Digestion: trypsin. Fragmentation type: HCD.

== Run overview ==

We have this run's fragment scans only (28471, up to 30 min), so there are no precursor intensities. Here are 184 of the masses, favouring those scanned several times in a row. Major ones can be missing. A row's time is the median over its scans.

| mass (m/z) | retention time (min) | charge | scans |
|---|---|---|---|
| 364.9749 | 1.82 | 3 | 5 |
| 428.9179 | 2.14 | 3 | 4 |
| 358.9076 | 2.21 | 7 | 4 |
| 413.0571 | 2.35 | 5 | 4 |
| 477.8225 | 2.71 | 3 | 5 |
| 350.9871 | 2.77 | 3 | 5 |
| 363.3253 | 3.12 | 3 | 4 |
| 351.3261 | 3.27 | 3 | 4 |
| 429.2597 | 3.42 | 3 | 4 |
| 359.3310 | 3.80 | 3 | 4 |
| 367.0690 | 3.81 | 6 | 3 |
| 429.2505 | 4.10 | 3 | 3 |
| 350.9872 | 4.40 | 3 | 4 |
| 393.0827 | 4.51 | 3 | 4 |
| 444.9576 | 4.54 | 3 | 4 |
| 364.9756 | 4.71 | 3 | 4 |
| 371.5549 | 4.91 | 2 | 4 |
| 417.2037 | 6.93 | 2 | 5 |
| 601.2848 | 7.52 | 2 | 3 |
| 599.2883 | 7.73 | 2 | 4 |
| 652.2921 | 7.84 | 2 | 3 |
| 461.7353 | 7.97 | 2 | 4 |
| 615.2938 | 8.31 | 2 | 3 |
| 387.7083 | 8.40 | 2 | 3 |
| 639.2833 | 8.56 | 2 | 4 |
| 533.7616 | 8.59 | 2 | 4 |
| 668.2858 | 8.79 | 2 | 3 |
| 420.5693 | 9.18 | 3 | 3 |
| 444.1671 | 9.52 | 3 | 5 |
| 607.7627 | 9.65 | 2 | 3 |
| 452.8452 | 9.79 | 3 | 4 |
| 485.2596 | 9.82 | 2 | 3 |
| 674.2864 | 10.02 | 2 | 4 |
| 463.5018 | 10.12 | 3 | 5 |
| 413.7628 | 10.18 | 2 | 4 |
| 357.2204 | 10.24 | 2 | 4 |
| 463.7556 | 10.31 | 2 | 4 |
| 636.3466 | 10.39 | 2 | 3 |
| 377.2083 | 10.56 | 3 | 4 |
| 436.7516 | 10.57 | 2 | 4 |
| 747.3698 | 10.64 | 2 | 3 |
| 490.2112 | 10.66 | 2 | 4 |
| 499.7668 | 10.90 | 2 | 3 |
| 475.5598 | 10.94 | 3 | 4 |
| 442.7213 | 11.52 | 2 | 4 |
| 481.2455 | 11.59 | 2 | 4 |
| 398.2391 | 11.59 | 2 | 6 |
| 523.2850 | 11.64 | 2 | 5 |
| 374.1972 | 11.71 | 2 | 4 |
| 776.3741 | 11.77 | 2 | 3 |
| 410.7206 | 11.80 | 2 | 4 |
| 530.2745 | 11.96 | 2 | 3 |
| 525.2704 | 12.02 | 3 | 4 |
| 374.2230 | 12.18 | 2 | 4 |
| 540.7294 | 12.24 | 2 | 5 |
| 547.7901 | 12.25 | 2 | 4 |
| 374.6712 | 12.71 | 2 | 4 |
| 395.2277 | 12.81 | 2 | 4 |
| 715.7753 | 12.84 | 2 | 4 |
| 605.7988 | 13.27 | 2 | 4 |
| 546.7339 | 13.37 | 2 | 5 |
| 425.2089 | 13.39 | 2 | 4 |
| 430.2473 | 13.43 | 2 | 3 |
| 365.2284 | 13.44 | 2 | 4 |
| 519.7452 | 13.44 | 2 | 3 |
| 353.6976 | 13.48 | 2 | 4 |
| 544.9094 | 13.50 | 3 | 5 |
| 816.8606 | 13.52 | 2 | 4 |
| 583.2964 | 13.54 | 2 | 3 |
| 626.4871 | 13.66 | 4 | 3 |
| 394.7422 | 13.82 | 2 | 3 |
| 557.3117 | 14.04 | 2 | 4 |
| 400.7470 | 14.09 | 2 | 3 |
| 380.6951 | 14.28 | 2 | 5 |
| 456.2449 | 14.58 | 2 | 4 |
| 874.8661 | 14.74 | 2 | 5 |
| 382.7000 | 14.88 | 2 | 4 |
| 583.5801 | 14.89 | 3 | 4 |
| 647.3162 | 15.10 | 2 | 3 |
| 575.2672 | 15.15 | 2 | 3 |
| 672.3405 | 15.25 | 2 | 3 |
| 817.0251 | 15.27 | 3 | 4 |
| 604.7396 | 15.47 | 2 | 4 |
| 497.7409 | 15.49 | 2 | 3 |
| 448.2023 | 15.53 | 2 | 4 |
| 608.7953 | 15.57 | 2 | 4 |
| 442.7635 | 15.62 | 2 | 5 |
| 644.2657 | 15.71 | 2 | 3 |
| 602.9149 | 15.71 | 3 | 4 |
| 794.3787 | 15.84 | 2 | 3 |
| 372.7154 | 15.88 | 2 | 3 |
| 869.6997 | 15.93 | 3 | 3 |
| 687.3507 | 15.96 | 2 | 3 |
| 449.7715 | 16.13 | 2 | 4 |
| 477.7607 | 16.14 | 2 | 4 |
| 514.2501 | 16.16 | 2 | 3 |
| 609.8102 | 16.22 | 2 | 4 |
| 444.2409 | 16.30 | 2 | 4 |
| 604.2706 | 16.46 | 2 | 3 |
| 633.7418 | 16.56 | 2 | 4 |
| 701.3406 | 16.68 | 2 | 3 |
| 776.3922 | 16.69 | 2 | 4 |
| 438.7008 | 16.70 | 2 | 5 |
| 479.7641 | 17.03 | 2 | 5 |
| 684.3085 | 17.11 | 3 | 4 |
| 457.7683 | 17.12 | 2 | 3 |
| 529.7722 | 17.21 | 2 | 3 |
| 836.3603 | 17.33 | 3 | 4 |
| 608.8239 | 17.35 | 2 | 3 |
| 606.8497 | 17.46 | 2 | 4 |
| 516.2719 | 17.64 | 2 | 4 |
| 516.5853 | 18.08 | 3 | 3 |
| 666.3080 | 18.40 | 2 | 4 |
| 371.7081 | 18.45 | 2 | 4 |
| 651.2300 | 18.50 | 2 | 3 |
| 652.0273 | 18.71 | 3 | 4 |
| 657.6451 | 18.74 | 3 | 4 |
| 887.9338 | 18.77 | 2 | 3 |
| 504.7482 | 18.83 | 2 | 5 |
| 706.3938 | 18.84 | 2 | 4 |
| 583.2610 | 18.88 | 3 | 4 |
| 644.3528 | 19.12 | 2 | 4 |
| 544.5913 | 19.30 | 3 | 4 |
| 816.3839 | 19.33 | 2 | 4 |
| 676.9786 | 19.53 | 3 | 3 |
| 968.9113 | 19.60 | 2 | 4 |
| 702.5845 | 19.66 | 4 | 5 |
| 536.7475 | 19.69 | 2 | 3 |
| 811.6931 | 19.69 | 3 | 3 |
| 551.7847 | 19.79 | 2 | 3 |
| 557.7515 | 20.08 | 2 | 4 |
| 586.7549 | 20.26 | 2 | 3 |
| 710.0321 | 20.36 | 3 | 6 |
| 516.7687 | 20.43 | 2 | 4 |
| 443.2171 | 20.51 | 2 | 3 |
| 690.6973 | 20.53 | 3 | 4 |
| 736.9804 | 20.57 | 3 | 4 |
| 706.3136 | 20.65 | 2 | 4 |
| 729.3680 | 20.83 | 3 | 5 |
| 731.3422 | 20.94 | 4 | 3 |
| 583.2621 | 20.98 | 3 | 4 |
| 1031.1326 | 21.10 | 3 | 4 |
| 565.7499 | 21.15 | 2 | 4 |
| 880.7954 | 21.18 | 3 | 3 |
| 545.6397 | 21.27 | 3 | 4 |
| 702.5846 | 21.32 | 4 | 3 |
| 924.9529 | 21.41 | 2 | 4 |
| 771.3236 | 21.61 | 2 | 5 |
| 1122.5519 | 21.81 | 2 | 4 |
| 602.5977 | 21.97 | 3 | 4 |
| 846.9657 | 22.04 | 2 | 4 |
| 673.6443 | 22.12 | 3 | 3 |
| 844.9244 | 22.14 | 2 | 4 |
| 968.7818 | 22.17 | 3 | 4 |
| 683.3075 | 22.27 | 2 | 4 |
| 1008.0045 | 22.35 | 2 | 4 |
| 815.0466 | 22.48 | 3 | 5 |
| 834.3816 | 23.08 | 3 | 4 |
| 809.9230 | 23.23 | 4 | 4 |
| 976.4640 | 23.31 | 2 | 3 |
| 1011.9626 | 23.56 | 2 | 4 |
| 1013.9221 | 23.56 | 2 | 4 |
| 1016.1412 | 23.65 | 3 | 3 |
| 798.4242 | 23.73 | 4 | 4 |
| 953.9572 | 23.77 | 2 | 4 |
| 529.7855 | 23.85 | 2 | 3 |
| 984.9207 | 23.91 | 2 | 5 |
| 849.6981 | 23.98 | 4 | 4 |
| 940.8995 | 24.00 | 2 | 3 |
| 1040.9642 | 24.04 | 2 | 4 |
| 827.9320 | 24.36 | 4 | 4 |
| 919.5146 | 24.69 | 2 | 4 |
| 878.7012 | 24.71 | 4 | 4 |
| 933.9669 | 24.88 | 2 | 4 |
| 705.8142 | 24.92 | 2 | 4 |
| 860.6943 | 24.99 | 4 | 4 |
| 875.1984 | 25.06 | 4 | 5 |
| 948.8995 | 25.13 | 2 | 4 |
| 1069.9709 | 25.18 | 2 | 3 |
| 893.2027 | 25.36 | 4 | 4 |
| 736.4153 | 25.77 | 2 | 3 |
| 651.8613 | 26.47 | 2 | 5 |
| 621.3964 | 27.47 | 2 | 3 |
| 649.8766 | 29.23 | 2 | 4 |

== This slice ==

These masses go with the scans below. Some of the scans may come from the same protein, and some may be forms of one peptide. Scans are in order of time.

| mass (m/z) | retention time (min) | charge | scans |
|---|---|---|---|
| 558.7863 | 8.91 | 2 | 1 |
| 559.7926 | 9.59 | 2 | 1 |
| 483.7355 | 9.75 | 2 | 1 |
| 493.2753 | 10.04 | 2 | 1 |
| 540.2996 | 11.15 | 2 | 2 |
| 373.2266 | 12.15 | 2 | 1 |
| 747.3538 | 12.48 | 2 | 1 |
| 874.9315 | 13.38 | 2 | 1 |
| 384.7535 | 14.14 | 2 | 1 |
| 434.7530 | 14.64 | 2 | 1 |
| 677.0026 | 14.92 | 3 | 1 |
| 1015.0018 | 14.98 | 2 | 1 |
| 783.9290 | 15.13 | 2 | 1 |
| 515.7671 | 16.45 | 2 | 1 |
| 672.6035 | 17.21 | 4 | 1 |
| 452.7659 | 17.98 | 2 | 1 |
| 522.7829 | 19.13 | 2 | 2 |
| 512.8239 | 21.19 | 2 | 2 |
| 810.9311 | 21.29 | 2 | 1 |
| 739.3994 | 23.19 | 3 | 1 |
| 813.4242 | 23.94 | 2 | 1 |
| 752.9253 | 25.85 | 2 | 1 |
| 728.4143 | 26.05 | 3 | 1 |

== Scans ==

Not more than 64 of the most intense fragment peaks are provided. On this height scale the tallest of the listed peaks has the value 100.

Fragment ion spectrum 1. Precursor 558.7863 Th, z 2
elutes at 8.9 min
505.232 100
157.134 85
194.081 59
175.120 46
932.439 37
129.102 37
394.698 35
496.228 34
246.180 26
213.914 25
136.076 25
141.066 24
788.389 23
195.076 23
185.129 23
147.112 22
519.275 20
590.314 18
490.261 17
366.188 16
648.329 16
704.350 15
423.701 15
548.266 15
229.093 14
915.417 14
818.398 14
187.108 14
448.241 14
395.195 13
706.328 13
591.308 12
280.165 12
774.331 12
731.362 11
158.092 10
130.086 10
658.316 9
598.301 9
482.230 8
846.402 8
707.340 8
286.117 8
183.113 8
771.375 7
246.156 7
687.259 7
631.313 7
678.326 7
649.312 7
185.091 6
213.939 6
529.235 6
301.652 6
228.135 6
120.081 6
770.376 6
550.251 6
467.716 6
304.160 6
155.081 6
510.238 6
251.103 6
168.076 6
Best hit: AINNNAASDVK
How sure: very strong
Fragment assignments:
m/z 147.112: y1
m/z 246.180: y2
m/z 448.241: y4
m/z 519.275: y5
m/z 590.314: y6
m/z 704.350: y7
m/z 818.398: y8
m/z 932.439: y9
m/z 185.129: b2
m/z 129.102: y1-H2O
m/z 130.086: y1-NH3
m/z 915.417: y9-NH3
m/z 157.134: a2

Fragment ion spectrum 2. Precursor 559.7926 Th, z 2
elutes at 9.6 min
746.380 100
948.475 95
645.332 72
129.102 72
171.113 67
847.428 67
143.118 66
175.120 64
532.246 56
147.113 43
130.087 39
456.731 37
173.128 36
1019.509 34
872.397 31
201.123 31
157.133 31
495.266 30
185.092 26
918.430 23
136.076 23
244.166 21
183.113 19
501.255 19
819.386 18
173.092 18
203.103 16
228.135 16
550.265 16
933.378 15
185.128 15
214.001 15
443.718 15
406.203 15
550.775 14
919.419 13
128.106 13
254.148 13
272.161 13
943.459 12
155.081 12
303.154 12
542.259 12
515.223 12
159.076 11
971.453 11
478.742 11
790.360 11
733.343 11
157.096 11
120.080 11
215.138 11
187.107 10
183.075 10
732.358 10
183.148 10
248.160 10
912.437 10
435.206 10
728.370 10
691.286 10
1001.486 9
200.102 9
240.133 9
Best hit: VATTTLNNER
How sure: very strong
Fragment assignments:
m/z 175.120: y1
m/z 532.246: y4
m/z 645.332: y5
m/z 746.380: y6
m/z 847.428: y7
m/z 948.475: y8
m/z 1019.509: y9
m/z 171.113: b2
m/z 272.161: b3
m/z 515.223: y4-NH3
m/z 728.370: y6-H2O
m/z 501.255: y9-H2O 2+
m/z 254.148: b3-H2O
m/z 143.118: a2
m/z 244.166: a3
m/z 155.081: internal AT-H2O
m/z 173.092: internal AT
m/z 185.092: internal TT-H2O
m/z 203.103: internal TT
m/z 215.138: internal TL
m/z 228.135: internal LN

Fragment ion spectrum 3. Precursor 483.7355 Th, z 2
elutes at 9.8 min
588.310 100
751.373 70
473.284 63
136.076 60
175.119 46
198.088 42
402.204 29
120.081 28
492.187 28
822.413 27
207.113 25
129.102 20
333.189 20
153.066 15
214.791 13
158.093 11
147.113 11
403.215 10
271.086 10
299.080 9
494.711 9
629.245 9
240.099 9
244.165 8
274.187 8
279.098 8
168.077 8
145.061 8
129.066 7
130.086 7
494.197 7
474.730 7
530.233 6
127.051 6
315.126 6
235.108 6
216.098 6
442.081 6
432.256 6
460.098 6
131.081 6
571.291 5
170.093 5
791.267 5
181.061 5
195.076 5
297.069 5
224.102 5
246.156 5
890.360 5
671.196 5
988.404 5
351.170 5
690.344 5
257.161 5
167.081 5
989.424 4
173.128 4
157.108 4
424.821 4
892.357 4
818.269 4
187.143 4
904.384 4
Best hit: GSAYDAQVR
How sure: very strong
Fragment assignments:
m/z 175.119: y1
m/z 274.187: y2
m/z 473.284: y4
m/z 588.310: y5
m/z 751.373: y6
m/z 822.413: y7
m/z 145.061: b2
m/z 216.098: b3
m/z 157.108: y1-H2O
m/z 158.093: y1-NH3
m/z 257.161: y2-NH3
m/z 127.051: b2-H2O
m/z 198.088: b3-H2O
m/z 474.730: precursor-H2O 2+
m/z 207.113: internal AY-CO
m/z 235.108: internal AY
m/z 279.098: internal YD
m/z 136.076: immonium Y

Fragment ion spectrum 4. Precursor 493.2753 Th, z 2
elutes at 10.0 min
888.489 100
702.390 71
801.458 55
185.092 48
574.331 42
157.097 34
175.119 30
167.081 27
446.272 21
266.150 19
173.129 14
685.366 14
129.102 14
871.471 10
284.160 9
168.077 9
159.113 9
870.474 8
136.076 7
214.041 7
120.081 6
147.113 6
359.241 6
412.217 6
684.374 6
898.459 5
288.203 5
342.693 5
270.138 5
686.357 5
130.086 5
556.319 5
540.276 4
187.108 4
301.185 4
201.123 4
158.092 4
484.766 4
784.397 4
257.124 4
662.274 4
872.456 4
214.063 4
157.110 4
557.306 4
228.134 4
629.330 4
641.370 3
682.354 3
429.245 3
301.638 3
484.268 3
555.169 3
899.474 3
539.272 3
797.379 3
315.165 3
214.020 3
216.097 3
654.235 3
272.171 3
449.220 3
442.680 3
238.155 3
Best hit: PSVQQSAIR
How sure: very strong
Fragment assignments:
m/z 175.119: y1
m/z 288.203: y2
m/z 359.241: y3
m/z 446.272: y4
m/z 574.331: y5
m/z 702.390: y6
m/z 801.458: y7
m/z 888.489: y8
m/z 185.092: b2
m/z 284.160: b3
m/z 412.217: b4
m/z 540.276: b5
m/z 158.092: y1-NH3
m/z 429.245: y4-NH3
m/z 556.319: y5-H2O
m/z 557.306: y5-NH3
m/z 684.374: y6-H2O
m/z 685.366: y6-NH3
m/z 342.693: y6-H2O 2+
m/z 870.474: y8-H2O
m/z 871.471: y8-NH3
m/z 167.081: b2-H2O
m/z 266.150: b3-H2O
m/z 157.097: a2
m/z 484.268: precursor-H2O 2+
m/z 484.766: precursor-NH3 2+
m/z 159.113: internal SV-CO
m/z 187.108: internal SV
m/z 216.097: internal QS
m/z 228.134: internal VQ
m/z 257.124: internal QQ
m/z 315.165: internal SVQ

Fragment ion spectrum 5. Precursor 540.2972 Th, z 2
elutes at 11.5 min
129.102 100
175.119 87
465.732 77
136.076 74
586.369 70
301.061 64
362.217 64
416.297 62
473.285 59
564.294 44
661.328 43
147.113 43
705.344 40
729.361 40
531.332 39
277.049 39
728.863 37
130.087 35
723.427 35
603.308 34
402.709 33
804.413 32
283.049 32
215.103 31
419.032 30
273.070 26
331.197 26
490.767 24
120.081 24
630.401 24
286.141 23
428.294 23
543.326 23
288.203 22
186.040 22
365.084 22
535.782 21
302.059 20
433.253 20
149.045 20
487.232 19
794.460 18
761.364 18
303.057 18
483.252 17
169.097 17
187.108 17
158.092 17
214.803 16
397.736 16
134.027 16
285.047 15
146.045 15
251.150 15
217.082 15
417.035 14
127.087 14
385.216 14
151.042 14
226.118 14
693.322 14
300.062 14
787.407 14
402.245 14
Best hit: VDAAHLAVQR
How sure: strong
Fragment assignments:
m/z 175.119: y1
m/z 402.245: y3
m/z 473.285: y4
m/z 586.369: y5
m/z 723.427: y6
m/z 362.217: y6 2+
m/z 794.460: y7
m/z 397.736: y7 2+
m/z 433.253: y8 2+
m/z 490.767: y9 2+
m/z 215.103: b2
m/z 286.141: b3
m/z 158.092: y1-NH3
m/z 385.216: y3-NH3
m/z 187.108: a2

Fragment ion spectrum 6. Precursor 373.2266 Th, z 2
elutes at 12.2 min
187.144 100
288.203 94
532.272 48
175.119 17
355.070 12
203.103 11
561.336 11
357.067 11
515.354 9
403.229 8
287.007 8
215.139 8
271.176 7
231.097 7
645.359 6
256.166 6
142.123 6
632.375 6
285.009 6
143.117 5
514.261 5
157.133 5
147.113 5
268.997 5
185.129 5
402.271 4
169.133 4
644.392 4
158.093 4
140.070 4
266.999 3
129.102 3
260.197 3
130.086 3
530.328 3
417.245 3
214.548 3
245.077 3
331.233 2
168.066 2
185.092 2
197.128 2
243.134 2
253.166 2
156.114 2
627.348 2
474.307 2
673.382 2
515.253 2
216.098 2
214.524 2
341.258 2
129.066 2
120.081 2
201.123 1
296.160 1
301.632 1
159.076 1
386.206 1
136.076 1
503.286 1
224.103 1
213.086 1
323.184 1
Best hit: TEIAAIK
How sure: strong
Fragment assignments:
m/z 147.113: y1
m/z 260.197: y2
m/z 331.233: y3
m/z 402.271: y4
m/z 515.354: y5
m/z 644.392: y6
m/z 231.097: b2
m/z 129.102: y1-H2O
m/z 130.086: y1-NH3
m/z 213.086: b2-H2O
m/z 203.103: a2

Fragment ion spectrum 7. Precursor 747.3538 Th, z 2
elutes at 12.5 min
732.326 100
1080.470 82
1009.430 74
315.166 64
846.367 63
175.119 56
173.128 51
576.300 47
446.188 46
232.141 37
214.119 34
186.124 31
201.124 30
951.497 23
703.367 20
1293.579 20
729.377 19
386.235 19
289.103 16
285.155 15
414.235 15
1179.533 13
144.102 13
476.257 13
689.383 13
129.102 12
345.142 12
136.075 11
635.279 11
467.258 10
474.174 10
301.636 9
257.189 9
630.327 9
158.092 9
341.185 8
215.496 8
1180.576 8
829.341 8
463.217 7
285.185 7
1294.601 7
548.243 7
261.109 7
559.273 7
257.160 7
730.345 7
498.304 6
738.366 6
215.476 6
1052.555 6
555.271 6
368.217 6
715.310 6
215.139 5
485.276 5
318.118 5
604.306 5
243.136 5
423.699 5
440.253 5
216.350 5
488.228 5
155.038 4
Best hit: TVNVAYNPSGSGDGR
How sure: very strong
Fragment assignments:
m/z 175.119: y1
m/z 232.141: y2
m/z 548.243: y6
m/z 635.279: y7
m/z 732.326: y8
m/z 846.367: y9
m/z 1009.430: y10
m/z 1080.470: y11
m/z 1179.533: y12
m/z 1293.579: y13
m/z 201.124: b2
m/z 315.166: b3
m/z 414.235: b4
m/z 485.276: b5
m/z 158.092: y1-NH3
m/z 715.310: y8-NH3
m/z 829.341: y9-NH3
m/z 467.258: b5-H2O
m/z 630.327: b6-H2O
m/z 173.128: a2
m/z 186.124: internal VN-CO
m/z 214.119: internal VN
m/z 285.155: internal NVA
m/z 136.075: immonium Y

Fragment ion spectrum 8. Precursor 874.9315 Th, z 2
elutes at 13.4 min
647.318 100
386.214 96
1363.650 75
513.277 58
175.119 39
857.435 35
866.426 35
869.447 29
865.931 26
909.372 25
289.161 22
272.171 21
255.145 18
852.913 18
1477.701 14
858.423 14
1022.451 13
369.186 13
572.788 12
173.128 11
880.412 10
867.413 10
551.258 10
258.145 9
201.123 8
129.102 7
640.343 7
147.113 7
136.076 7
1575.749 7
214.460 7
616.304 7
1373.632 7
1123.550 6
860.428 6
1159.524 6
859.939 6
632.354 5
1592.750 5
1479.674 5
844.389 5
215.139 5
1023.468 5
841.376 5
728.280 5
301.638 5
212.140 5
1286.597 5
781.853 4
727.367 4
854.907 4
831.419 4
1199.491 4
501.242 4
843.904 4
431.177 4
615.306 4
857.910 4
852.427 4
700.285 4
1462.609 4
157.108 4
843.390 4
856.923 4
Best hit: SLGTSYDRPASLDNPR
How sure: very strong
Fragment assignments:
m/z 175.119: y1
m/z 272.171: y2
m/z 386.214: y3
m/z 501.242: y4
m/z 869.447: y8
m/z 513.277: y9 2+
m/z 831.419: y15 2+
m/z 201.123: b2
m/z 258.145: b3
m/z 880.412: b8
m/z 1363.650: b13
m/z 1477.701: b14
m/z 157.108: y1-H2O
m/z 255.145: y2-NH3
m/z 369.186: y3-NH3
m/z 852.427: y8-NH3
m/z 1123.550: y10-NH3
m/z 1373.632: y12-NH3
m/z 616.304: b12-NH3 2+
m/z 173.128: a2
m/z 865.931: precursor-H2O 2+
m/z 866.426: precursor-NH3 2+
m/z 136.076: immonium Y

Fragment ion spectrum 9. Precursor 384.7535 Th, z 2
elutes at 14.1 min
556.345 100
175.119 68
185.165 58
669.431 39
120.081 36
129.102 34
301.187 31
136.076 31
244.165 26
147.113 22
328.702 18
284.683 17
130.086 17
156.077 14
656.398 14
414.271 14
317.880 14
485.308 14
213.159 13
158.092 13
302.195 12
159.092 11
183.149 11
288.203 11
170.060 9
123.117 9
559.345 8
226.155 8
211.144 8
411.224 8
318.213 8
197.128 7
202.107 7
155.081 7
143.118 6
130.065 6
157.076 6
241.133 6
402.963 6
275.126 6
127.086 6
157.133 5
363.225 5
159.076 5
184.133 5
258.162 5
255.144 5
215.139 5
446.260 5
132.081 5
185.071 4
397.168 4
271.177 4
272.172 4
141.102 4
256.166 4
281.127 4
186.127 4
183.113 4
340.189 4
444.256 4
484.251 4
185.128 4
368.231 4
Best hit: VLAALGPK
How sure: very strong
Fragment assignments:
m/z 147.113: y1
m/z 244.165: y2
m/z 301.187: y3
m/z 414.271: y4
m/z 485.308: y5
m/z 556.345: y6
m/z 669.431: y7
m/z 213.159: b2
m/z 129.102: y1-H2O
m/z 130.086: y1-NH3
m/z 226.155: y2-H2O
m/z 185.165: a2
m/z 256.166: internal LAA

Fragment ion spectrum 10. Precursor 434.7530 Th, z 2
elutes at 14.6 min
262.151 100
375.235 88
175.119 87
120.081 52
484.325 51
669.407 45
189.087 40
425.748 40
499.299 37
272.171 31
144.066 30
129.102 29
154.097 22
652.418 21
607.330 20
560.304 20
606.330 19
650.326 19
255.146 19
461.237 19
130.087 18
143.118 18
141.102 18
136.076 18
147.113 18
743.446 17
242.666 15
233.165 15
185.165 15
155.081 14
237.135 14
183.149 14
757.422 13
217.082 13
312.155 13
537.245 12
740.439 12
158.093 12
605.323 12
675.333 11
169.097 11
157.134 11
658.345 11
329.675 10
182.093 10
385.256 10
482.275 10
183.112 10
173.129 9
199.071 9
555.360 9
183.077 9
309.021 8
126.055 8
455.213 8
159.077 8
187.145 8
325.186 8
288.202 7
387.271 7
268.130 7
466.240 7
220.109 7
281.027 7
Best hit: QAGLNLPR
How sure: very strong
Fragment assignments:
m/z 175.119: y1
m/z 272.171: y2
m/z 385.256: y3
m/z 499.299: y4
m/z 669.407: y6
m/z 740.439: y7
m/z 158.093: y1-NH3
m/z 255.146: y2-NH3
m/z 482.275: y4-NH3
m/z 182.093: b2-H2O
m/z 183.077: b2-NH3
m/z 466.240: b5-H2O
m/z 425.748: precursor-H2O 2+
m/z 325.186: internal NLP

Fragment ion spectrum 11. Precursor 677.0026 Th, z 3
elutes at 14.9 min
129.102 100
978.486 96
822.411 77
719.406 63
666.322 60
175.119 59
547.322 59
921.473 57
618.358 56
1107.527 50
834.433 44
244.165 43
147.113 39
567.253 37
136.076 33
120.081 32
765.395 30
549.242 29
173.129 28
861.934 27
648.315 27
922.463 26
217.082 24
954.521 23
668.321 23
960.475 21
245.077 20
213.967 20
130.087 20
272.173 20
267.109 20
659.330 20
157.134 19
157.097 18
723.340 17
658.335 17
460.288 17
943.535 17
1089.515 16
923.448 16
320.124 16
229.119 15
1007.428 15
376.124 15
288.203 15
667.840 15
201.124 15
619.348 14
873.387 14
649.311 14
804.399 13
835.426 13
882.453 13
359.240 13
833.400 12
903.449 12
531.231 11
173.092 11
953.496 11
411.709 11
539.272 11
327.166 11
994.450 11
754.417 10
Best hit: EHNSVVVGVEGSDTASTALR at M+1
How sure: very strong
Fragment assignments:
m/z 175.119: y1
m/z 288.203: y2
m/z 359.240: y3
m/z 460.288: y4
m/z 547.322: y5
m/z 618.358: y6
m/z 719.406: y7
m/z 834.433: y8
m/z 978.486: y10
m/z 267.109: b2
m/z 567.253: b5
m/z 666.322: b6
m/z 765.395: b7
m/z 822.411: b8
m/z 411.709: b8 2+
m/z 921.473: b9
m/z 903.449: y9-H2O
m/z 960.475: y10-H2O
m/z 549.242: b5-H2O
m/z 648.315: b6-H2O
m/z 804.399: b8-H2O
m/z 129.102: internal VG-CO
m/z 157.097: internal VG
m/z 173.092: internal TA
m/z 201.124: internal VE-CO
m/z 217.082: internal DT
m/z 229.119: internal VE

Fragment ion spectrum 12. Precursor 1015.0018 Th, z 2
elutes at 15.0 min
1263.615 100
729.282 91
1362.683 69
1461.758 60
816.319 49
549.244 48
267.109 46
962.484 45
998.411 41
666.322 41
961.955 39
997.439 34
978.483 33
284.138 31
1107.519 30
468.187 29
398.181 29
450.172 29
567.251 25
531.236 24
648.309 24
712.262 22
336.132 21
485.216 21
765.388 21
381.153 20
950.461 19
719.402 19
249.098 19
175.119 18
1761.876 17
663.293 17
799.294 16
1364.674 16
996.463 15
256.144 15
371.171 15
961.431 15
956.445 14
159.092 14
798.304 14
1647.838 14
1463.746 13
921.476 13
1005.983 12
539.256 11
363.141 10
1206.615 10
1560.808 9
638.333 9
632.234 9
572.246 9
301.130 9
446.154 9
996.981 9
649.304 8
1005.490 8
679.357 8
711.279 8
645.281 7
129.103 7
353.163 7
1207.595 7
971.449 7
Best hit: EHNSVVVGVEGSDTASTALR at M+1
How sure: very strong
Fragment assignments:
m/z 175.119: y1
m/z 719.402: y7
m/z 978.483: y10
m/z 1107.519: y11
m/z 1206.615: y12
m/z 1263.615: y13
m/z 1362.683: y14
m/z 1461.758: y15
m/z 1560.808: y16
m/z 1647.838: y17
m/z 1761.876: y18
m/z 267.109: b2
m/z 381.153: b3
m/z 468.187: b4
m/z 567.251: b5
m/z 666.322: b6
m/z 765.388: b7
m/z 921.476: b9
m/z 249.098: b2-H2O
m/z 363.141: b3-H2O
m/z 450.172: b4-H2O
m/z 549.244: b5-H2O
m/z 648.309: b6-H2O
m/z 649.304: b6-NH3
m/z 353.163: a3
m/z 539.256: a5
m/z 1005.490: precursor-H2O 2+
m/z 1005.983: precursor-NH3 2+

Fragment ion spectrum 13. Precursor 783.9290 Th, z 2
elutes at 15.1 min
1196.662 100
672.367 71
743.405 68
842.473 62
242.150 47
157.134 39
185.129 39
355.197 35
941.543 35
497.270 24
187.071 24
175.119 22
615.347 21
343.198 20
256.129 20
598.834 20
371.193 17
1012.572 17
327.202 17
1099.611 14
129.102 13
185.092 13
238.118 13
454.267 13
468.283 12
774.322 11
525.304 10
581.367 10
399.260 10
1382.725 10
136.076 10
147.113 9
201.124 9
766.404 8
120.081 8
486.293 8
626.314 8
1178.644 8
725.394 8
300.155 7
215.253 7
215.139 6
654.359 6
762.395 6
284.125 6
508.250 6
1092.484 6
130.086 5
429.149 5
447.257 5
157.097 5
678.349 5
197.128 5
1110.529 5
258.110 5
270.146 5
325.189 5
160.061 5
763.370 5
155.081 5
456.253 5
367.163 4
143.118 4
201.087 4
Best hit: ALGEPSAVVAGPAGTAAK
How sure: very strong
Fragment assignments:
m/z 147.113: y1
m/z 447.257: y5
m/z 615.347: y7
m/z 672.367: y8
m/z 743.405: y9
m/z 842.473: y10
m/z 941.543: y11
m/z 1012.572: y12
m/z 1099.611: y13
m/z 1196.662: y14
m/z 598.834: y14 2+
m/z 1382.725: y16
m/z 185.129: b2
m/z 242.150: b3
m/z 371.193: b4
m/z 626.314: b7
m/z 129.102: y1-H2O
m/z 130.086: y1-NH3
m/z 201.124: y2-NH3
m/z 654.359: y8-H2O
m/z 1178.644: y14-H2O
m/z 157.134: a2
m/z 343.198: a4
m/z 155.081: internal GP
m/z 157.097: internal PS-CO
m/z 185.092: internal PS
m/z 187.071: internal GE
m/z 238.118: internal PSA-H2O
m/z 256.129: internal PSA
m/z 284.125: internal GEP
m/z 300.155: internal LGE
m/z 325.189: internal VAGP
m/z 327.202: internal VVAG
m/z 355.197: internal PSAV
m/z 454.267: internal PSAVV
m/z 525.304: internal PSAVVA

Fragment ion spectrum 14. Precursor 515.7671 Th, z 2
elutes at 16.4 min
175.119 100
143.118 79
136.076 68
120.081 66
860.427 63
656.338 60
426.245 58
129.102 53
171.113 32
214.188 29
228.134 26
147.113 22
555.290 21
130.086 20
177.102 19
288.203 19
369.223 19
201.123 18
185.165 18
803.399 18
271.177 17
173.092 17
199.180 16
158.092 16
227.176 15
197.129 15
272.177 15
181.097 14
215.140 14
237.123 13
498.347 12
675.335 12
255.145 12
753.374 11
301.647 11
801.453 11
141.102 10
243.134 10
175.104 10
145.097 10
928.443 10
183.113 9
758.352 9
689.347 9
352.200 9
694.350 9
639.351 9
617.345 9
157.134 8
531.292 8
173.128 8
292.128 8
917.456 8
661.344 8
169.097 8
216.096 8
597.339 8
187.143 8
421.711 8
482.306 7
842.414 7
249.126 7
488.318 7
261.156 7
Best hit: GLGFTEGPPR
How sure: very strong
Fragment assignments:
m/z 175.119: y1
m/z 369.223: y3
m/z 426.245: y4
m/z 555.290: y5
m/z 656.338: y6
m/z 803.399: y7
m/z 860.427: y8
m/z 171.113: b2
m/z 228.134: b3
m/z 158.092: y1-NH3
m/z 255.145: y2-NH3
m/z 352.200: y3-NH3
m/z 842.414: y8-H2O
m/z 421.711: y8-H2O 2+
m/z 143.118: a2
m/z 120.081: immonium F

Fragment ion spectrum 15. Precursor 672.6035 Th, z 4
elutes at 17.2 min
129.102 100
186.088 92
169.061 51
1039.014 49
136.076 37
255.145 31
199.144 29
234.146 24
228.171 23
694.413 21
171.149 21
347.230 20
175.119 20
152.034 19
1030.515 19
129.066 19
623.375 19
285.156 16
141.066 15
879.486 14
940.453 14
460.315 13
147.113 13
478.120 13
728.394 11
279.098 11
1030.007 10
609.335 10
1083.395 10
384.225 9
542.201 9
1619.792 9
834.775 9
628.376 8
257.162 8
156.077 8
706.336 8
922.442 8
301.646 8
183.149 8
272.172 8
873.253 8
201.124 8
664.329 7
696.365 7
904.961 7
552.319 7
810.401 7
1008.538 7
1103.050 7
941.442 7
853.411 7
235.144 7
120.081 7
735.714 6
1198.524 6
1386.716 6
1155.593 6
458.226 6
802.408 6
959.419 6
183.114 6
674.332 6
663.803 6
Best hit: GQVVVKPGTTTPHTEFEGQAYILSK
How sure: very strong
Fragment assignments:
m/z 147.113: y1
m/z 234.146: y2
m/z 347.230: y3
m/z 460.315: y4
m/z 623.375: y5
m/z 694.413: y6
m/z 879.486: y8
m/z 1008.538: y9
m/z 1155.593: y10
m/z 1619.792: y14
m/z 810.401: y14 2+
m/z 1039.014: y19 2+
m/z 1103.050: y20 2+
m/z 735.714: y20 3+
m/z 834.775: y23 3+
m/z 186.088: b2
m/z 285.156: b3
m/z 384.225: b4
m/z 904.961: b17 2+
m/z 129.102: y1-H2O
m/z 1030.007: y19-H2O 2+
m/z 1030.515: y19-NH3 2+
m/z 169.061: b2-NH3
m/z 1386.716: b14-NH3
m/z 257.162: a3
m/z 171.149: internal VV-CO
m/z 183.114: internal LS-H2O
m/z 199.144: internal VV
m/z 201.124: internal LS
m/z 228.171: internal VK
m/z 458.226: internal PGTTT
m/z 120.081: immonium F
m/z 136.076: immonium Y

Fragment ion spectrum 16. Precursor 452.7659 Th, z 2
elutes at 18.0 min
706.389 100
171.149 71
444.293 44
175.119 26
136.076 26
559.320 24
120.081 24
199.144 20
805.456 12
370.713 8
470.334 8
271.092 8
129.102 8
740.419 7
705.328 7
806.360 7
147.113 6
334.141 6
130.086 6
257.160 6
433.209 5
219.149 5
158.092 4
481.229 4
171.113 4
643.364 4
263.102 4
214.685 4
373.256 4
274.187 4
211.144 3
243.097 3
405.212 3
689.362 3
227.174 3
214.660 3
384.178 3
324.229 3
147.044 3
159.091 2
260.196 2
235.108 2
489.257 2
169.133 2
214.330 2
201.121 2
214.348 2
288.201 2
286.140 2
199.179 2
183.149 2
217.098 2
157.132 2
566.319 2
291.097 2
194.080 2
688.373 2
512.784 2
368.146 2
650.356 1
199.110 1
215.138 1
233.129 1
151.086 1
Best hit: VVFDAVVR
How sure: very strong
Fragment assignments:
m/z 175.119: y1
m/z 274.187: y2
m/z 373.256: y3
m/z 444.293: y4
m/z 559.320: y5
m/z 706.389: y6
m/z 805.456: y7
m/z 199.144: b2
m/z 158.092: y1-NH3
m/z 257.160: y2-NH3
m/z 688.373: y6-H2O
m/z 689.362: y6-NH3
m/z 171.149: a2
m/z 171.113: internal AV
m/z 235.108: internal FD-CO
m/z 263.102: internal FD
m/z 286.140: internal DAV
m/z 334.141: internal FDA
m/z 433.209: internal VFDA
m/z 120.081: immonium F

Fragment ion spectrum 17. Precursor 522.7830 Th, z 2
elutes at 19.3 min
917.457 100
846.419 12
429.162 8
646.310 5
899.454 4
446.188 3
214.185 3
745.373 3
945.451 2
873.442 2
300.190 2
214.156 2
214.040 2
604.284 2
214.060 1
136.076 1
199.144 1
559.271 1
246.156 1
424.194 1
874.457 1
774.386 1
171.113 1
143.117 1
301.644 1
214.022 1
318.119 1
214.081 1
Best hit: VAVGLGWDAR at M+1
How sure: moderate
Fragment assignments:
m/z 246.156: y2
m/z 604.284: y5
m/z 774.386: y7
m/z 171.113: b2
m/z 143.117: a2

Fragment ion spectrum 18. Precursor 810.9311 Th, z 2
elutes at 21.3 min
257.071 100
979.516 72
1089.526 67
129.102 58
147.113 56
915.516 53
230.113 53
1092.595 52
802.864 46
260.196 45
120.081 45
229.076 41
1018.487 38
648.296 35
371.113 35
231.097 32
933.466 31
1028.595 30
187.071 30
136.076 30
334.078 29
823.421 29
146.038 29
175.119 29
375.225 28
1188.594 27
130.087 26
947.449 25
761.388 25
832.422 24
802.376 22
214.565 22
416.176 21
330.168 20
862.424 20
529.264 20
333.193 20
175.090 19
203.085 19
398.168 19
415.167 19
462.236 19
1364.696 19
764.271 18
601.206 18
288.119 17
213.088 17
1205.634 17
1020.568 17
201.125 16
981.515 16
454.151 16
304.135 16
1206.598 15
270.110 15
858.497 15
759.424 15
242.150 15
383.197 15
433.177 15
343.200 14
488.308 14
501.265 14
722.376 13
Best hit: GETQILGVTTLDM[+15.9949]VK
How sure: very strong
Fragment assignments:
m/z 147.113: y1
m/z 722.376: y6
m/z 823.421: y7
m/z 979.516: y9
m/z 1092.595: y10
m/z 187.071: b2
m/z 288.119: b3
m/z 416.176: b4
m/z 529.264: b5
m/z 129.102: y1-H2O
m/z 130.087: y1-NH3
m/z 759.424: y7-CH4SO
m/z 858.497: y8-CH4SO
m/z 915.516: y9-CH4SO
m/z 1028.595: y10-CH4SO
m/z 270.110: b3-H2O
m/z 398.168: b4-H2O
m/z 501.265: a5
m/z 330.168: internal TLD
m/z 343.200: internal TQI
Probable second peptide in the scan: MATEVAADALGEEWK [z=2] - b2 203.085, b3 304.135, y2 333.193, b4 433.177, y3 462.236, y5 648.296, y6 761.388, y7 832.422, y8 947.449, y9 1018.487, y10 1089.526, y11 1188.594

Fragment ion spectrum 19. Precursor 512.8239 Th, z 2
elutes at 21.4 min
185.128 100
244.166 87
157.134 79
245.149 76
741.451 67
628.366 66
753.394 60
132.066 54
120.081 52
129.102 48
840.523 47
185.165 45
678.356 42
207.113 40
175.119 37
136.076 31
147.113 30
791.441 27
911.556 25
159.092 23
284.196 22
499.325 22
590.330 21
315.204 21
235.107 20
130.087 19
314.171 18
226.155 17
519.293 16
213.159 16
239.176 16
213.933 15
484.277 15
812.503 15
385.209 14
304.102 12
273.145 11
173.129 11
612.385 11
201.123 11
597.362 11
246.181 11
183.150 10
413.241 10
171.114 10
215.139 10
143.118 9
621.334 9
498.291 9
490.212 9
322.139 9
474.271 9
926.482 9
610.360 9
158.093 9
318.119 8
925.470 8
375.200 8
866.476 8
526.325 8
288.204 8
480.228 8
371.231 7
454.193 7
Best hit: LAVIEALAPK
How sure: very strong
Fragment assignments:
m/z 147.113: y1
m/z 244.166: y2
m/z 315.204: y3
m/z 499.325: y5
m/z 628.366: y6
m/z 741.451: y7
m/z 371.231: y7 2+
m/z 840.523: y8
m/z 911.556: y9
m/z 185.128: b2
m/z 284.196: b3
m/z 526.325: b5
m/z 597.362: b6
m/z 129.102: y1-H2O
m/z 130.087: y1-NH3
m/z 226.155: y2-H2O
m/z 610.360: y6-H2O
m/z 157.134: a2
m/z 314.171: internal IEA
m/z 385.209: internal EALA
m/z 413.241: internal AVIE

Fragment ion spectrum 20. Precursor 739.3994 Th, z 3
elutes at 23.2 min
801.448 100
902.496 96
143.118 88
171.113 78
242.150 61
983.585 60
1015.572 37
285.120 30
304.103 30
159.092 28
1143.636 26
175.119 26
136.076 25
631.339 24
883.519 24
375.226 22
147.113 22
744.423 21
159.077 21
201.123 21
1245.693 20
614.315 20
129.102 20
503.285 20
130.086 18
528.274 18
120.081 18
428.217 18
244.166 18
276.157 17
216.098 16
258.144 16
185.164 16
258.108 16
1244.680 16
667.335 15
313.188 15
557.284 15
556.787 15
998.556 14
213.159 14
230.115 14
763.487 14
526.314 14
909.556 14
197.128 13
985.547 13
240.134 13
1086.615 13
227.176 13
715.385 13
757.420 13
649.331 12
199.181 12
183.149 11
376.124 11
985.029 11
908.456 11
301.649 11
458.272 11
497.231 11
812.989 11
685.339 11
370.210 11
Best hit: AVAADGTVTSVTGALTGLQQVEK
How sure: very strong
Fragment assignments:
m/z 147.113: y1
m/z 276.157: y2
m/z 375.226: y3
m/z 503.285: y4
m/z 631.339: y5
m/z 744.423: y6
m/z 801.448: y7
m/z 902.496: y8
m/z 1015.572: y9
m/z 1086.615: y10
m/z 1143.636: y11
m/z 1244.680: y12
m/z 171.113: b2
m/z 242.150: b3
m/z 313.188: b4
m/z 428.217: b5
m/z 685.339: b8
m/z 129.102: y1-H2O
m/z 130.086: y1-NH3
m/z 258.144: y2-H2O
m/z 614.315: y5-NH3
m/z 998.556: y9-NH3
m/z 757.420: y15-H2O 2+
m/z 667.335: b8-H2O
m/z 143.118: a2
m/z 159.077: internal GT
m/z 201.123: internal TV
m/z 230.115: internal TGA
m/z 258.108: internal AAD
m/z 370.210: internal LQQ
m/z 1245.693: y12 isotope

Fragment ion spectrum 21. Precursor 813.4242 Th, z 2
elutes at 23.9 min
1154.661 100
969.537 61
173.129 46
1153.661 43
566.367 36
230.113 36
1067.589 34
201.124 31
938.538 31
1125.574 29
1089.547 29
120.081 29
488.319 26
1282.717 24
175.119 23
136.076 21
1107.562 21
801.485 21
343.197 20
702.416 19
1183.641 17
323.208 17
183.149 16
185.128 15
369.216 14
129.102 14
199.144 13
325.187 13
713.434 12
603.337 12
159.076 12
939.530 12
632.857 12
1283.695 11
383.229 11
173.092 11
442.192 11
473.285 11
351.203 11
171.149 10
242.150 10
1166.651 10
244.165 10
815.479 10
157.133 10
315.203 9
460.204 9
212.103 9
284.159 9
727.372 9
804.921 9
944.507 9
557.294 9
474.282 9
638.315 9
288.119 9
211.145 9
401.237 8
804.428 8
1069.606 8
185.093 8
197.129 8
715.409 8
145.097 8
Best hit: TATDAVEHVVDTIVR
How sure: very strong
Fragment assignments:
m/z 175.119: y1
m/z 488.319: y4
m/z 603.337: y5
m/z 702.416: y6
m/z 801.485: y7
m/z 938.538: y8
m/z 1067.589: y9
m/z 1166.651: y10
m/z 173.092: b2
m/z 460.204: b5
m/z 442.192: b5-H2O
m/z 145.097: a2
m/z 804.428: precursor-H2O 2+
m/z 804.921: precursor-NH3 2+
m/z 288.119: internal ATD

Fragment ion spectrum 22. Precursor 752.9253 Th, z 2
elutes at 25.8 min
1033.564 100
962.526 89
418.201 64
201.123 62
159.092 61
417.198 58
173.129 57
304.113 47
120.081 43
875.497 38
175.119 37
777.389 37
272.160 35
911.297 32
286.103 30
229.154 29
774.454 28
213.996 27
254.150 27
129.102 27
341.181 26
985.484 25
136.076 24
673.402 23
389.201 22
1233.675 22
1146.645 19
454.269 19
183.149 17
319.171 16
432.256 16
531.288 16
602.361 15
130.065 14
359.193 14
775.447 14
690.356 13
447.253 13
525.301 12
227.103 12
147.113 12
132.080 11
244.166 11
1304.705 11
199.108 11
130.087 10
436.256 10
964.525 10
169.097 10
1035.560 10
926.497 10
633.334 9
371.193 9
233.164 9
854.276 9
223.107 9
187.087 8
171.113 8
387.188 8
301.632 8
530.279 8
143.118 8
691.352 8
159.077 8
Best hit: SLASLASTTAAVISGR
How sure: strong
Fragment assignments:
m/z 175.119: y1
m/z 319.171: y3
m/z 432.256: y4
m/z 602.361: y6
m/z 673.402: y7
m/z 774.454: y8
m/z 875.497: y9
m/z 962.526: y10
m/z 1033.564: y11
m/z 1146.645: y12
m/z 1233.675: y13
m/z 1304.705: y14
m/z 201.123: b2
m/z 272.160: b3
m/z 359.193: b4
m/z 254.150: b3-H2O
m/z 341.181: b4-H2O
m/z 454.269: b5-H2O
m/z 525.301: b6-H2O
m/z 173.129: a2
m/z 244.166: a3
m/z 143.118: internal AV-CO
m/z 159.077: internal AS
m/z 171.113: internal AV

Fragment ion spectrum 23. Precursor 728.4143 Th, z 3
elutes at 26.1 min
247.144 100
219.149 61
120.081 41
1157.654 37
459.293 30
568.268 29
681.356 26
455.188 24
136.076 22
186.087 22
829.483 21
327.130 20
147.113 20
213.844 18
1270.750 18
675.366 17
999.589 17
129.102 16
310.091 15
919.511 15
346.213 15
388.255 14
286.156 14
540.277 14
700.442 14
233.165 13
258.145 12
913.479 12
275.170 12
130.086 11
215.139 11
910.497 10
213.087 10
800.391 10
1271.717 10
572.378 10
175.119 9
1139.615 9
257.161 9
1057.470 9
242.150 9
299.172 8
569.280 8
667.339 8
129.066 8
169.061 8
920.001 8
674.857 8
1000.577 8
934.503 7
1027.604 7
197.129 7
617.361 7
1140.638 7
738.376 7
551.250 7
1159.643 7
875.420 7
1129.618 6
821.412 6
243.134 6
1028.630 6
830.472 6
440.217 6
Best hit: VFVPGGDQIIGTGLEQIALQK
How sure: strong
Fragment assignments:
m/z 147.113: y1
m/z 275.170: y2
m/z 388.255: y3
m/z 459.293: y4
m/z 572.378: y5
m/z 700.442: y6
m/z 829.483: y7
m/z 999.589: y9
m/z 1157.654: y11
m/z 1270.750: y12
m/z 919.511: y18 2+
m/z 247.144: b2
m/z 346.213: b3
m/z 800.391: b8
m/z 913.479: b9
m/z 129.102: y1-H2O
m/z 130.086: y1-NH3
m/z 257.161: y2-H2O
m/z 258.145: y2-NH3
m/z 1140.638: y11-NH3
m/z 910.497: y18-H2O 2+
m/z 219.149: a2
m/z 197.129: internal VP
m/z 215.139: internal LE-CO
m/z 242.150: internal QI
m/z 243.134: internal LE
m/z 327.130: internal PGGD
m/z 455.188: internal PGGDQ
m/z 120.081: immonium F

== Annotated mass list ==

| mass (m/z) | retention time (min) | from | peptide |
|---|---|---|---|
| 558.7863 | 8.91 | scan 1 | AINNNAASDVK |
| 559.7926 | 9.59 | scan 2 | VATTTLNNER |
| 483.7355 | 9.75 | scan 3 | GSAYDAQVR |
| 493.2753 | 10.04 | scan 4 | PSVQQSAIR |
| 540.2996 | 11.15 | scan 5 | VDAAHLAVQR |
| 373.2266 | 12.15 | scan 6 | TEIAAIK |
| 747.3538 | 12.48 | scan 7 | TVNVAYNPSGSGDGR |
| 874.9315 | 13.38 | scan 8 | SLGTSYDRPASLDNPR |
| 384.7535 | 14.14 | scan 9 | VLAALGPK |
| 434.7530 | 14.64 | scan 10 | QAGLNLPR |
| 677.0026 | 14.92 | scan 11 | EHNSVVVGVEGSDTASTALR at M+1 |
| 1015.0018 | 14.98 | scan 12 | EHNSVVVGVEGSDTASTALR at M+1 |
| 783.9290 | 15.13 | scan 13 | ALGEPSAVVAGPAGTAAK |
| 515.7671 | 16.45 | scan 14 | GLGFTEGPPR |
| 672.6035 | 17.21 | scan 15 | GQVVVKPGTTTPHTEFEGQAYILSK |
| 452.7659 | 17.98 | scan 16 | VVFDAVVR |
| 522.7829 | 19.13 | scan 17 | VAVGLGWDAR at M+1 (uncertain) |
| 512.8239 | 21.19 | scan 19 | LAVIEALAPK |
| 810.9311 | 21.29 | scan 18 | GETQILGVTTLDM[+15.9949]VK |
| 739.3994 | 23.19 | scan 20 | AVAADGTVTSVTGALTGLQQVEK |
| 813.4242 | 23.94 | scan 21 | TATDAVEHVVDTIVR |
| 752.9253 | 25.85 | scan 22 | SLASLASTTAAVISGR |
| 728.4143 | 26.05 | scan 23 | VFVPGGDQIIGTGLEQIALQK |